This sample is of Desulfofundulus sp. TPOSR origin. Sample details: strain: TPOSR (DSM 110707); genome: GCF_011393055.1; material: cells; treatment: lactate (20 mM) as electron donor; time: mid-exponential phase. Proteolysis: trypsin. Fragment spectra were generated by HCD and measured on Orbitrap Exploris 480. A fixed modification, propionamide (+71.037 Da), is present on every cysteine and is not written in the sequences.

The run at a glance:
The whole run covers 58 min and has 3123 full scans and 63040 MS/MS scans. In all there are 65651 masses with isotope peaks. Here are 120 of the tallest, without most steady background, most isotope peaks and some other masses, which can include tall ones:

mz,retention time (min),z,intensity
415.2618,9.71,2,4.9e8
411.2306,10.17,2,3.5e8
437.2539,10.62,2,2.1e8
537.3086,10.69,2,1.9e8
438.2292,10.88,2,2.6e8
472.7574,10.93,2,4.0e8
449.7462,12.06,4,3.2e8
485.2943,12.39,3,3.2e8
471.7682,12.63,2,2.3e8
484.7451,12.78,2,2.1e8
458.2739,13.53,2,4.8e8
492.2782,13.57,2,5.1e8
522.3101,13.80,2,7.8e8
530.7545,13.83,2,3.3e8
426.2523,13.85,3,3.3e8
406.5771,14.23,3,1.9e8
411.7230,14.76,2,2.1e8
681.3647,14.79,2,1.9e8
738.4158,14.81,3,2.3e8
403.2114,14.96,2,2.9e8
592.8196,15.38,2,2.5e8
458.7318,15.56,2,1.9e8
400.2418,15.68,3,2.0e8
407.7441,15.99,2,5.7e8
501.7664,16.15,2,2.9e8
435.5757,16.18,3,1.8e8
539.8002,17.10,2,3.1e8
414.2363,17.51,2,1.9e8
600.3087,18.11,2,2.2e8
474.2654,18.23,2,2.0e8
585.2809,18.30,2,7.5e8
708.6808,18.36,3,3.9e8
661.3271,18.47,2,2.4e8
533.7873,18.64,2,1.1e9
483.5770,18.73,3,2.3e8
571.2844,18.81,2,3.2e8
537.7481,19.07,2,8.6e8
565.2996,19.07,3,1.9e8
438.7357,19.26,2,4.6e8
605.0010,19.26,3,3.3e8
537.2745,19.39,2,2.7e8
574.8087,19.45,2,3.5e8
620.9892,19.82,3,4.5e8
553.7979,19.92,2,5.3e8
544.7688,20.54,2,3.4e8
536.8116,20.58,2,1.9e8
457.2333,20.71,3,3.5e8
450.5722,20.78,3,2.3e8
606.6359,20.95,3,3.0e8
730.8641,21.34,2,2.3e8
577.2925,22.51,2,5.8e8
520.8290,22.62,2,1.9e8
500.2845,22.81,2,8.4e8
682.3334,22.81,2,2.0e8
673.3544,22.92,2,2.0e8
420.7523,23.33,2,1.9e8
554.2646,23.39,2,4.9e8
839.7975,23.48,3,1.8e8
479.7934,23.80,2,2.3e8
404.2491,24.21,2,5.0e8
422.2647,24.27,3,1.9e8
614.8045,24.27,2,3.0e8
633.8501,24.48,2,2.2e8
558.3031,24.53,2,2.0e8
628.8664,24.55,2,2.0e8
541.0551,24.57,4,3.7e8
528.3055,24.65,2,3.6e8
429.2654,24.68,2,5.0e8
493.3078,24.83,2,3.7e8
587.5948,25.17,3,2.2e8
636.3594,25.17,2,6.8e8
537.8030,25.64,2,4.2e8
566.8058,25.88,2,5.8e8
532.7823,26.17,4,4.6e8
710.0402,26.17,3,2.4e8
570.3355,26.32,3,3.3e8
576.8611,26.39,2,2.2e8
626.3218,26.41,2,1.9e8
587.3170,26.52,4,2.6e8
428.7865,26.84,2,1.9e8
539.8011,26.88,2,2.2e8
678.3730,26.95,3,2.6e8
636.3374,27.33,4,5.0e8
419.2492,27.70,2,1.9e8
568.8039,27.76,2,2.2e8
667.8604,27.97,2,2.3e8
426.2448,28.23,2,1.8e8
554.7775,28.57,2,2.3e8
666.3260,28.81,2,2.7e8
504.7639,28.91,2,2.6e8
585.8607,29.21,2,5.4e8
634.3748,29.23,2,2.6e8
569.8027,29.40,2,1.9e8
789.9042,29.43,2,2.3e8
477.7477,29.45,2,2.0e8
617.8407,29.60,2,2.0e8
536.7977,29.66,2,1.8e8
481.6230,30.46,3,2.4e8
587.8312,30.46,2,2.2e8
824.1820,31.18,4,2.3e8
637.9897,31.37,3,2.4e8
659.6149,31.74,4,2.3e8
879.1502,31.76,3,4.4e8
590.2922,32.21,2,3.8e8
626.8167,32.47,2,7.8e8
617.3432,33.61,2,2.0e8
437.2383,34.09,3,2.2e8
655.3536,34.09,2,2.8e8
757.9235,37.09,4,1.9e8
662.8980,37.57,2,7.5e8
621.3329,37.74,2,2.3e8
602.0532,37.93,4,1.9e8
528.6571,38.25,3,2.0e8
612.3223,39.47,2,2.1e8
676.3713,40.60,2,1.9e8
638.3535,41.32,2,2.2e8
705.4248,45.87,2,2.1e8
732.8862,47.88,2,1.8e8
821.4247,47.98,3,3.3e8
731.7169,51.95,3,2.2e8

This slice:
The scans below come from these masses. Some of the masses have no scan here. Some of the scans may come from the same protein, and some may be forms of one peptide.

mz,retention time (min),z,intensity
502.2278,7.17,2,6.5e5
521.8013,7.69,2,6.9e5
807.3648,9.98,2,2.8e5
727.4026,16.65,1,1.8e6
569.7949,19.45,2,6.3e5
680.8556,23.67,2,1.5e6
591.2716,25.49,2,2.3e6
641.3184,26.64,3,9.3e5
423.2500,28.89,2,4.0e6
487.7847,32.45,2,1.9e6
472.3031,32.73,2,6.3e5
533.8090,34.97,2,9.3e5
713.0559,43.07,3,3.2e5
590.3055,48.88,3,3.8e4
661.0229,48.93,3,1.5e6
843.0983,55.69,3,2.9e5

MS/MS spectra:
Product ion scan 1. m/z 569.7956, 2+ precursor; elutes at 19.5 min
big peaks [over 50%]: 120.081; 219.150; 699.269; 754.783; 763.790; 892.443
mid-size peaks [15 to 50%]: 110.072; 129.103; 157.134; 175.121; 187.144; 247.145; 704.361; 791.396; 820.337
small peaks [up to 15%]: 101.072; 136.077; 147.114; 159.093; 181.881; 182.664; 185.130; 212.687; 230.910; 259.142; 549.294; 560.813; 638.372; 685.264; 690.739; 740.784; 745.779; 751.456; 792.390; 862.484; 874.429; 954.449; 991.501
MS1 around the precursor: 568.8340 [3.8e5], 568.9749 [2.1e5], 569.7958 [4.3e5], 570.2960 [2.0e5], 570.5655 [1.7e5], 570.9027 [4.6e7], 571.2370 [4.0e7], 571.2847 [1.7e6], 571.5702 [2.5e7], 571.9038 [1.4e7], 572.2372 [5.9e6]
Interpreted peaks: 175.12: y1, 704.36: y6, 791.40: y7, 892.44: y8, 991.50: y9, 247.15: b2, 874.43: y8-H2O, 219.15: a2, 120.08: Imm-F
Candidate: FVTSGTLEER
Confidence: very likely, 90%
Source protein: Superfamily II DNA or RNA helicase, SNF2 family (SAMN02745219_02392, A0A1M6IPZ6, Desulfofundulus thermosubterraneus)

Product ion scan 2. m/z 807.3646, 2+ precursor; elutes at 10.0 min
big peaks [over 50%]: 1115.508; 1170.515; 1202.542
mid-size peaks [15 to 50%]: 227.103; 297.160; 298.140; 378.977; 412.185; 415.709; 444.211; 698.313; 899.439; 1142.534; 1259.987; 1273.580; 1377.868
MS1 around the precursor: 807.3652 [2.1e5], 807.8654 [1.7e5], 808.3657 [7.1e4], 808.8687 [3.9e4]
Interpreted peaks: 444.21: y4, 899.44: y9, 1115.51: y11, 1202.54: y12, 1273.58: y13, 412.19: b5, 1170.52: b13, 698.31: b15++, 227.10: internal-PE, 298.14: internal-PEA
Candidate: GGPEASSEGGRNAPQAE
Confidence: very likely, 90%
Source protein: DNA-binding transcriptional regulator, MarR family (SAMN02745219_02163, A0A1M6I0H4, Desulfofundulus thermosubterraneus)

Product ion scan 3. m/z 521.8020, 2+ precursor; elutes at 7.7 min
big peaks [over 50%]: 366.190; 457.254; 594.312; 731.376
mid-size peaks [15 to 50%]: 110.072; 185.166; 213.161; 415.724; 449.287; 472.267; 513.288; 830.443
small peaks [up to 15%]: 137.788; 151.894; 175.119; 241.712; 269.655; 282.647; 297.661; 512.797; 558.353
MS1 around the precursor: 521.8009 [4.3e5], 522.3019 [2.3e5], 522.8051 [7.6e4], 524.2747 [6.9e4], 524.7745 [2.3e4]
Interpreted peaks: 175.12: y1, 457.25: y4, 594.31: y5, 297.66: y5++, 731.38: y6, 366.19: y6++, 830.44: y7, 415.72: y7++, 472.27: y8++, 213.16: b2, 449.29: b4, 185.17: a2, 512.80: prec-H2O++, 513.29: prec-NH3++, 110.07: Imm-H
Candidate: VLVHHGPQR
Confidence: near certain, 99%
Source protein: Superfamily II DNA or RNA helicase, SNF2 family (SAMN02745219_02392, A0A1M6IPZ6, Desulfofundulus thermosubterraneus)

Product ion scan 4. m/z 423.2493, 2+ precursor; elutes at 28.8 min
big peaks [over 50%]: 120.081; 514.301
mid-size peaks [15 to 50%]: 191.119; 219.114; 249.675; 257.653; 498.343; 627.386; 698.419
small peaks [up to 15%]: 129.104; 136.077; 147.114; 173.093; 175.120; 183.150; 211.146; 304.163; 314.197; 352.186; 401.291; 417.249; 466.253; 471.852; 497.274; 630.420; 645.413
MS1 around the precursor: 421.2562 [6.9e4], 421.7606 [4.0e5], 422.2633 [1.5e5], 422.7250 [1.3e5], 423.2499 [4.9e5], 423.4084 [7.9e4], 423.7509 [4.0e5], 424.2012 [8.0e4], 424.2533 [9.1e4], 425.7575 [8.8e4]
Interpreted peaks: 175.12: y1, 304.16: y2, 417.25: y3, 514.30: y4, 257.65: y4++, 627.39: y5, 314.20: y5++, 698.42: y6, 219.11: b2, 497.27: y4-NH3, 191.12: a2, 183.15: internal-LP-CO, 211.15: internal-LP, 120.08: Imm-F
Candidate: FALPIER
Confidence: near certain, 99%
Source protein: Superfamily II DNA or RNA helicase, SNF2 family (SAMN02745219_02392, A0A1M6IPZ6, Desulfofundulus thermosubterraneus)

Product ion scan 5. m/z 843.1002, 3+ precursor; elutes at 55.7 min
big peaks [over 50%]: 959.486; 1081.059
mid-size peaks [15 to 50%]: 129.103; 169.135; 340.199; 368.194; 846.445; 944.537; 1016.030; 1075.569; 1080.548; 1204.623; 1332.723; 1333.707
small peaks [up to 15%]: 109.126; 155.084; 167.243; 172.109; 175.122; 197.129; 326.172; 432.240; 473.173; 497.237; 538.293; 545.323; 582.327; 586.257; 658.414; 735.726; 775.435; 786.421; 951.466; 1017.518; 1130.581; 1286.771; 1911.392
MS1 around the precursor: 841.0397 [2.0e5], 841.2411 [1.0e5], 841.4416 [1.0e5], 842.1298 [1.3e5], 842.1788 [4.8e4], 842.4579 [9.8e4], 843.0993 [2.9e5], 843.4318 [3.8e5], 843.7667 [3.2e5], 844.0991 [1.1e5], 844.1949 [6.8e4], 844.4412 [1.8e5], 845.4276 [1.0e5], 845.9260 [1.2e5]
Interpreted peaks: 175.12: y1, 432.24: y3, 545.32: y4, 658.41: y5, 944.54: y8, 1075.57: y9, 538.29: y9++, 1204.62: y10, 1332.72: y11, 846.45: y14++, 959.49: y16++, 1016.03: y17++, 1080.55: y18++, 368.19: b5, 497.24: b6, 951.47: b10, 340.20: a5, 155.08: internal-GP, 169.14: internal-PV-CO, 197.13: internal-PV, 326.17: internal-PVE, 473.17: internal-PEDM, 586.26: internal-PEDML, 1081.06: y18++ 13C
Candidate: GGGPVELPEDMLKEMTGQLIAWR
Confidence: near certain, 99%
Source protein: Superfamily II DNA or RNA helicase, SNF2 family (SAMN02745219_02392, A0A1M6IPZ6, Desulfofundulus thermosubterraneus)

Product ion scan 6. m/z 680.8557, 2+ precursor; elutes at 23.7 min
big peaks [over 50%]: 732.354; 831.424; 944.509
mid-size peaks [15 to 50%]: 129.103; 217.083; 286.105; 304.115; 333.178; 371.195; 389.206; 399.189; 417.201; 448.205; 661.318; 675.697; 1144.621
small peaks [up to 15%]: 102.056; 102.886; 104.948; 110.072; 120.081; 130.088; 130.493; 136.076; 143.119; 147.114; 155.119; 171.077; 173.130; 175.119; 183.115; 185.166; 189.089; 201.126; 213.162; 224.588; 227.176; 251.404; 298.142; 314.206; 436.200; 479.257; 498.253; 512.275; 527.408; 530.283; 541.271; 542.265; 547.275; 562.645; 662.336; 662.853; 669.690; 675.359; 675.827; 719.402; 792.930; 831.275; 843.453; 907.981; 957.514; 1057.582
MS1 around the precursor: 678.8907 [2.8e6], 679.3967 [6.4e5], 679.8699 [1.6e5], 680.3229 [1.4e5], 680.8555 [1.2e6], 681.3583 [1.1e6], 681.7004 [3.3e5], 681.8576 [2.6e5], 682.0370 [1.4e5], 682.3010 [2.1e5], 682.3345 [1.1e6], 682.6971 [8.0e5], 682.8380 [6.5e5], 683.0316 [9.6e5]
Interpreted peaks: 147.11: y1, 333.18: y3, 448.21: y4, 547.28: y5, 661.32: y6, 732.35: y7, 831.42: y8, 944.51: y9, 1144.62: y11, 217.08: b2, 304.12: b3, 417.20: b4, 530.28: b5, 129.10: y1-H2O, 130.09: y1-NH3, 286.11: b3-H2O, 399.19: b4-H2O, 512.28: b5-H2O, 189.09: a2, 389.21: a4, 173.13: internal-SI-CO, 183.12: internal-SI-H2O, 185.17: internal-IV-CO, 201.13: internal-SI, 213.16: internal-IV, 227.18: internal-II, 102.06: Imm-E
Candidate: TDSIIVANVDGEK
Confidence: near certain, 99%
Source protein: Transcriptional attenuator, LytR family (SAMN02745219_02173, A0A1M6I0U6, Desulfofundulus thermosubterraneus)

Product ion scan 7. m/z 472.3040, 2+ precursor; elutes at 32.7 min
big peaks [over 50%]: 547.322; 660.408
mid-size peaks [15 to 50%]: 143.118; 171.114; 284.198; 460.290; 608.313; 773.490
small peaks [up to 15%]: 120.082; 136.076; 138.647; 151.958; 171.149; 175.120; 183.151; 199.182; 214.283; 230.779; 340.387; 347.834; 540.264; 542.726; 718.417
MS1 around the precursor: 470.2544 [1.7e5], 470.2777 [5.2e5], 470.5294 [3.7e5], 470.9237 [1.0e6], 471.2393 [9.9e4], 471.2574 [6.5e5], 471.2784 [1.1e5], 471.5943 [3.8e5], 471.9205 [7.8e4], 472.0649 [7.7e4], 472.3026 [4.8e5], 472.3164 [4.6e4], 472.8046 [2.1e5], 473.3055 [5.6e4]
Interpreted peaks: 175.12: y1, 460.29: y4, 547.32: y5, 660.41: y6, 773.49: y7, 171.11: b2, 284.20: b3, 143.12: a2
Candidate: GLILSALTR
Confidence: near certain, 99%
Source protein: Superfamily II DNA or RNA helicase, SNF2 family (SAMN02745219_02392, A0A1M6IPZ6, Desulfofundulus thermosubterraneus)

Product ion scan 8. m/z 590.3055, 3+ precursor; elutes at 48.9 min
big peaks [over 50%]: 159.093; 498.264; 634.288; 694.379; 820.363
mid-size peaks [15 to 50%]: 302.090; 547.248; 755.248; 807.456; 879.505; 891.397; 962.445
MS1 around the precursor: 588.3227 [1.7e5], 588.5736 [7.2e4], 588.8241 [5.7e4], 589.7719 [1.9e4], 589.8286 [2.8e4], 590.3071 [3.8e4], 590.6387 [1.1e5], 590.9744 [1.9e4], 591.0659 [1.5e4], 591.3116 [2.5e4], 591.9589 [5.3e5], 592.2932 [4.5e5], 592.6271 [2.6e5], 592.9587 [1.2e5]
Interpreted peaks: 547.25: y4, 634.29: y5, 820.36: y6, 891.40: y7, 962.45: y8, 498.26: b5, 694.38: b7, 807.46: b8, 159.09: Imm-W
Candidate: PTDLAPVLAAWSEENR
Confidence: very likely, 90%
Source protein: Glutamine synthetase (SAMN02745219_02631, A0A1M6JK57, Desulfofundulus thermosubterraneus)

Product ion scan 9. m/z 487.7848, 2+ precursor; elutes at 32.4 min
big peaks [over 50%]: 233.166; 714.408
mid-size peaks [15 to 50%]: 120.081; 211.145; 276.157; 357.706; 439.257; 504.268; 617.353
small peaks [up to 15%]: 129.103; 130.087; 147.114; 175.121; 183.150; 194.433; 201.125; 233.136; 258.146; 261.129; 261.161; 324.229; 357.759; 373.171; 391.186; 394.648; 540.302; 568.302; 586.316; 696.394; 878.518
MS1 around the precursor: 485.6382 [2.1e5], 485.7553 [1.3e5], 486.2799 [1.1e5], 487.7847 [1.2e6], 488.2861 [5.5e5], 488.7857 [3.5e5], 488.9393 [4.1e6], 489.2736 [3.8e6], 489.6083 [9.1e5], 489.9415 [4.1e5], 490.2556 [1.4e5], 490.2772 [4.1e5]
Interpreted peaks: 147.11: y1, 276.16: y2, 391.19: y3, 504.27: y4, 617.35: y5, 714.41: y6, 357.71: y6++, 261.16: b2, 129.10: y1-H2O, 130.09: y1-NH3, 258.15: y2-H2O, 373.17: y3-H2O, 696.39: y6-H2O, 233.17: a2, 183.15: internal-IP-CO, 211.15: internal-IP, 324.23: internal-IPL, 439.26: internal-PLLD, 568.30: internal-PLLDE, 120.08: Imm-F
Candidate: FIPLLDEK
Confidence: near certain, 99%
Source protein: Superfamily II DNA or RNA helicase, SNF2 family (SAMN02745219_02392, A0A1M6IPZ6, Desulfofundulus thermosubterraneus)

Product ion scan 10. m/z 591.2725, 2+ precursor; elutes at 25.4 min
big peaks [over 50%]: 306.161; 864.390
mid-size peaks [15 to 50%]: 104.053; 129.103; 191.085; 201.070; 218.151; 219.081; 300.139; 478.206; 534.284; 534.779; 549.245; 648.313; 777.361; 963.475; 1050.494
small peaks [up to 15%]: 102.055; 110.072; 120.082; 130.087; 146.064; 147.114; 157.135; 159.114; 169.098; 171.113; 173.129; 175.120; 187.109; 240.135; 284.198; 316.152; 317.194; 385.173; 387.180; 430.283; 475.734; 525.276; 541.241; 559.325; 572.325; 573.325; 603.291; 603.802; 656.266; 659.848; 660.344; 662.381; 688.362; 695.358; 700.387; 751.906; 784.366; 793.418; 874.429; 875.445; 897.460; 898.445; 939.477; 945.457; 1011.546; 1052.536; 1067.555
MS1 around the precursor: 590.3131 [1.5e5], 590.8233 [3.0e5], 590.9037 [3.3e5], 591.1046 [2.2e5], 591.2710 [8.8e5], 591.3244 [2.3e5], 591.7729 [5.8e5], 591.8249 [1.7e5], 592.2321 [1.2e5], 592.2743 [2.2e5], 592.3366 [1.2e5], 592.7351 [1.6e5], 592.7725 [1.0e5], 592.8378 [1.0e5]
Interpreted peaks: 175.12: y1, 306.16: y2, 478.21: y4, 549.25: y5, 648.31: y6, 777.36: y7, 864.39: y8, 963.48: y9, 1050.49: y10, 219.08: b2, 316.15: y6-NH3++, 945.46: y9-H2O, 201.07: b2-H2O, 300.14: b3-H2O, 191.09: a2, 159.11: internal-SV-CO, 169.10: internal-SV-H2O, 171.11: internal-VA, 187.11: internal-SV, 102.06: Imm-E, 104.05: Imm-M
Candidate: MSVSEVAGDMR
Confidence: near certain, 99%
Source protein: DNA-binding transcriptional regulator, MarR family (SAMN02745219_02163, A0A1M6I0H4, Desulfofundulus thermosubterraneus)

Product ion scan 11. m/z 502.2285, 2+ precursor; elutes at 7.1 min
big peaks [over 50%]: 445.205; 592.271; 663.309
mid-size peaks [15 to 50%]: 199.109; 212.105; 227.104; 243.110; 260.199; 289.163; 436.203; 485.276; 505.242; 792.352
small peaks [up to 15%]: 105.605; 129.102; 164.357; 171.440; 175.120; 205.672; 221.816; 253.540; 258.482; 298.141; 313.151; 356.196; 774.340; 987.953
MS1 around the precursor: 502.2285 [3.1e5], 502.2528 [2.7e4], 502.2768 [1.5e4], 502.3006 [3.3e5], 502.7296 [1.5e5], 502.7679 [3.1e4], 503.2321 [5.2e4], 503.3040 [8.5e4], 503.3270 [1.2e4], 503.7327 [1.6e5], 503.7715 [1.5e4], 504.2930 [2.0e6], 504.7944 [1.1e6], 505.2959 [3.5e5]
Compared with scan 2, this peptide measures about 610.27 Da lighter. Shifted by that mass: scan 2's y9 to 289.16 (y3 here), y11 to 505.24 (y5 here), y12 to 592.27 (y6 here), y13 to 663.31 (y7 here).
Interpreted peaks: 175.12: y1, 289.16: y3, 505.24: y5, 592.27: y6, 663.31: y7, 792.35: y8, 445.21: y9++, 212.11: b3, 774.34: y8-H2O, 436.20: y9-H2O++, 199.11: internal-PE-CO, 227.10: internal-PE, 298.14: internal-PEA
Candidate: GGPEASSEGGR
Confidence: near certain, 99%
Source protein: DNA-binding transcriptional regulator, MarR family (SAMN02745219_02163, A0A1M6I0H4, Desulfofundulus thermosubterraneus)

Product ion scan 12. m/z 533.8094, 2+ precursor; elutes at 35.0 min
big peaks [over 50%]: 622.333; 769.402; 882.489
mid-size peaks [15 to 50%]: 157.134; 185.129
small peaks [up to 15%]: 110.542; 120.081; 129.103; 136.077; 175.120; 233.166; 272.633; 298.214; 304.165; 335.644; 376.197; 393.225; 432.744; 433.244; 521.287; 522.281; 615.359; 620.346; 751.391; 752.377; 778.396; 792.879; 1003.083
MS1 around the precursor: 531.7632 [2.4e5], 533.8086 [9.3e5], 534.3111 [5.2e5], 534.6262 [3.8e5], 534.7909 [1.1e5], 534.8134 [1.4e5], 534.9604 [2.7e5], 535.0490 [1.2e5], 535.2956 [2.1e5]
Interpreted peaks: 175.12: y1, 393.23: y3, 521.29: y4, 622.33: y5, 769.40: y6, 882.49: y7, 185.13: b2, 298.21: b3, 376.20: y3-NH3, 751.39: y6-H2O, 752.38: y6-NH3, 432.74: y7-H2O++, 157.13: a2, 120.08: Imm-F, 433.24: y7-H2O++ 13C
Candidate: ALIFTQFAR
Confidence: near certain, 99%
Source protein: Superfamily II DNA or RNA helicase, SNF2 family (SAMN02745219_02392, A0A1M6IPZ6, Desulfofundulus thermosubterraneus)

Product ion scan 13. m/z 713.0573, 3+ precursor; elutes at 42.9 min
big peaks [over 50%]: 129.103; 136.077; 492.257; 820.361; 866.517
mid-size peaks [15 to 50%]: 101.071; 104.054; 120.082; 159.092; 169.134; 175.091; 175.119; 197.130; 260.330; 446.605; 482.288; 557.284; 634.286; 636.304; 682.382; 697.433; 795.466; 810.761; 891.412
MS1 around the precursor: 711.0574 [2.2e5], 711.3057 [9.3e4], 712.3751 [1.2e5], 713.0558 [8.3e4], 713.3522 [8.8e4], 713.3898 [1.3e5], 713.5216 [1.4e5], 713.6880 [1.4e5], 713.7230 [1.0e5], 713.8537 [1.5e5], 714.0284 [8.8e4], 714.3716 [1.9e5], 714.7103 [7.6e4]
Relative to scan 8, this peptide measures about 368.26 Da heavier. Shared peaks include that scan's y5, y6 and y7. Moved by the same mass: scan 8's b5 to 866.52 (b8 here).
Interpreted peaks: 175.12: y1, 634.29: y5, 820.36: y6, 891.41: y7, 682.38: b6, 795.47: b7, 866.52: b8, 482.29: b9++, 169.13: internal-VP-CO, 197.13: internal-VP, 159.09: Imm-W
Candidate: RLVPTDLAPVLAAWSEENR
Confidence: very likely, 90%
Source protein: Glutamine synthetase (SAMN02745219_02631, A0A1M6JK57, Desulfofundulus thermosubterraneus)

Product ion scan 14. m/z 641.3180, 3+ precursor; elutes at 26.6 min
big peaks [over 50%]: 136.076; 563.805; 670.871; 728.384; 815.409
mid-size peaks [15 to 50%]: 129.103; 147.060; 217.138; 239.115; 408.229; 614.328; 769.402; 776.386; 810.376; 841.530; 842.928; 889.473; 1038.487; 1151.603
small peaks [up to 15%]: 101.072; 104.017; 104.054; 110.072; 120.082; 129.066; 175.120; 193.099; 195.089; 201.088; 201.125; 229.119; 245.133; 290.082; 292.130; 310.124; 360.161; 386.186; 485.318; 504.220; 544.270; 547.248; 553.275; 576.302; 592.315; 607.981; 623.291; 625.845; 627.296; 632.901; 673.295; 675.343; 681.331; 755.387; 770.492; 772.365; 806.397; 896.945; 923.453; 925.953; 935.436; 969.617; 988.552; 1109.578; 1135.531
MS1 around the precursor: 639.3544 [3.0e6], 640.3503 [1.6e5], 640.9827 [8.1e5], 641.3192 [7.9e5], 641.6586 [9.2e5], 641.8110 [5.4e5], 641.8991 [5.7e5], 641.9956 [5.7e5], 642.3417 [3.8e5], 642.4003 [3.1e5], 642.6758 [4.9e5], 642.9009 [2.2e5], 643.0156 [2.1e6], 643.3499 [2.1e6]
Interpreted peaks: 175.12: y1, 408.23: y7++, 563.81: y10++, 614.33: y11++, 670.87: y12++, 728.38: y13++, 815.41: y14++, 896.95: y15++, 129.07: b2, 292.13: b3, 1109.58: y10-NH3, 806.40: y14-H2O++, 101.07: a2, 201.13: internal-DL-CO, 229.12: internal-DL, 290.08: internal-CD, 136.08: Imm-Y
Candidate: AGYCDLTPVDLGENARR isolated at M+1
Confidence: near certain, 99%
Source protein: Glutamine synthetase (SAMN02745219_02631, A0A1M6JK57, Desulfofundulus thermosubterraneus)

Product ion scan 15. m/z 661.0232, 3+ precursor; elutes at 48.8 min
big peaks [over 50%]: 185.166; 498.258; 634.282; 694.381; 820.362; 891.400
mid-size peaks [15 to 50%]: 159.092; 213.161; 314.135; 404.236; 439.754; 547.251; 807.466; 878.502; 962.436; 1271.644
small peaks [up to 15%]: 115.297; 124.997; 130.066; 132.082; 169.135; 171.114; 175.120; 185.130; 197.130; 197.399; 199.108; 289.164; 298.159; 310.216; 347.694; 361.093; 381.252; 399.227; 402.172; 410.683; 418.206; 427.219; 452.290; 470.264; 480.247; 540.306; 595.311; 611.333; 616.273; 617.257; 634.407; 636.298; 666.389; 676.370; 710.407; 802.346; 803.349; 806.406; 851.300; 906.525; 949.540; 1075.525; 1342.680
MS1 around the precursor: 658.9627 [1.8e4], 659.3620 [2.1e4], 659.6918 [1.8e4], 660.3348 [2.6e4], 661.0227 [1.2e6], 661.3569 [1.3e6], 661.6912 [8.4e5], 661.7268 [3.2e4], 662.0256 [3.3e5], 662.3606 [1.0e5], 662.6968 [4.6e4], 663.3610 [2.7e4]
Against scan 13, this peptide measures about 156.10 Da lighter. Shared peaks include that scan's y1, y5, y6 and y7. Shifted by that mass: that scan's b8 to 710.41 (b7 here).
Interpreted peaks: 175.12: y1, 289.16: y2, 418.21: y3, 547.25: y4, 634.28: y5, 820.36: y6, 410.68: y6++, 891.40: y7, 962.44: y8, 1075.53: y9, 1271.64: y11, 1342.68: y12, 213.16: b2, 310.22: b3, 710.41: b7, 807.47: b8, 906.53: b9, 616.27: y5-H2O, 617.26: y5-NH3, 802.35: y6-H2O, 402.17: y6-NH3++, 185.17: a2, 169.14: internal-VP-CO, 171.11: internal-PT-CO, 185.13: internal-LA, 197.13: internal-VP, 199.11: internal-PT, 314.14: internal-PTD, 381.25: internal-LAPV, 427.22: internal-PTDL, 452.29: internal-PVLAA, 498.26: internal-PTDLA, 595.31: internal-PTDLAP, 159.09: Imm-W
Candidate: LVPTDLAPVLAAWSEENR
Confidence: near certain, 99%
Source protein: Glutamine synthetase (SAMN02745219_02631, A0A1M6JK57, Desulfofundulus thermosubterraneus)

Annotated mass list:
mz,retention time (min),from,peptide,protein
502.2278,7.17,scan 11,GGPEASSEGGR,"DNA-binding transcriptional regulator, MarR family (A0A1M6I0H4)"
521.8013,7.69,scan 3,VLVHHGPQR,"Superfamily II DNA or RNA helicase, SNF2 family (A0A1M6IPZ6)"
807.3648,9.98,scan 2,GGPEASSEGGRNAPQAE,"DNA-binding transcriptional regulator, MarR family (A0A1M6I0H4)"
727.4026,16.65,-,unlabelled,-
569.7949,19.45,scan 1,FVTSGTLEER,"Superfamily II DNA or RNA helicase, SNF2 family (A0A1M6IPZ6)"
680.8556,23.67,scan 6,TDSIIVANVDGEK,"Transcriptional attenuator, LytR family (A0A1M6I0U6)"
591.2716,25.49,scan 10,MSVSEVAGDMR,"DNA-binding transcriptional regulator, MarR family (A0A1M6I0H4)"
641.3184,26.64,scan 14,AGYCDLTPVDLGENARR isolated at M+1,Glutamine synthetase (A0A1M6JK57)
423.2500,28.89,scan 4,FALPIER,"Superfamily II DNA or RNA helicase, SNF2 family (A0A1M6IPZ6)"
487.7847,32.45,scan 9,FIPLLDEK,"Superfamily II DNA or RNA helicase, SNF2 family (A0A1M6IPZ6)"
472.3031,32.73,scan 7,GLILSALTR,"Superfamily II DNA or RNA helicase, SNF2 family (A0A1M6IPZ6)"
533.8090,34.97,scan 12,ALIFTQFAR,"Superfamily II DNA or RNA helicase, SNF2 family (A0A1M6IPZ6)"
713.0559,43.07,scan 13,RLVPTDLAPVLAAWSEENR,Glutamine synthetase (A0A1M6JK57)
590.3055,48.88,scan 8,PTDLAPVLAAWSEENR,Glutamine synthetase (A0A1M6JK57)
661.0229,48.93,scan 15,LVPTDLAPVLAAWSEENR,Glutamine synthetase (A0A1M6JK57)
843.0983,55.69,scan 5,GGGPVELPEDMLKEMTGQLIAWR,"Superfamily II DNA or RNA helicase, SNF2 family (A0A1M6IPZ6)"

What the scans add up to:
- Scans 1, 3, 4, 5, 7, 9 and 12: 7 peptides of Superfamily II DNA or RNA helicase, SNF2 family (SAMN02745219_02392, A0A1M6IPZ6, Desulfofundulus thermosubterraneus). These scans cover residues 163-170, 269-291, 651-659, 761-767, 840-848, 890-898 and 995-1004 of its 1049 residues.
- Scans 2, 10 and 11: 3 peptides of DNA-binding transcriptional regulator, MarR family (SAMN02745219_02163, A0A1M6I0H4, Desulfofundulus thermosubterraneus). These scans cover residues 48-58 and 155-171 of its 171 residues.
- Scans 8, 13, 14 and 15: 4 peptides of Glutamine synthetase (SAMN02745219_02631, A0A1M6JK57, Desulfofundulus thermosubterraneus). These scans cover residues 153-169 and 297-315 of its 439 residues.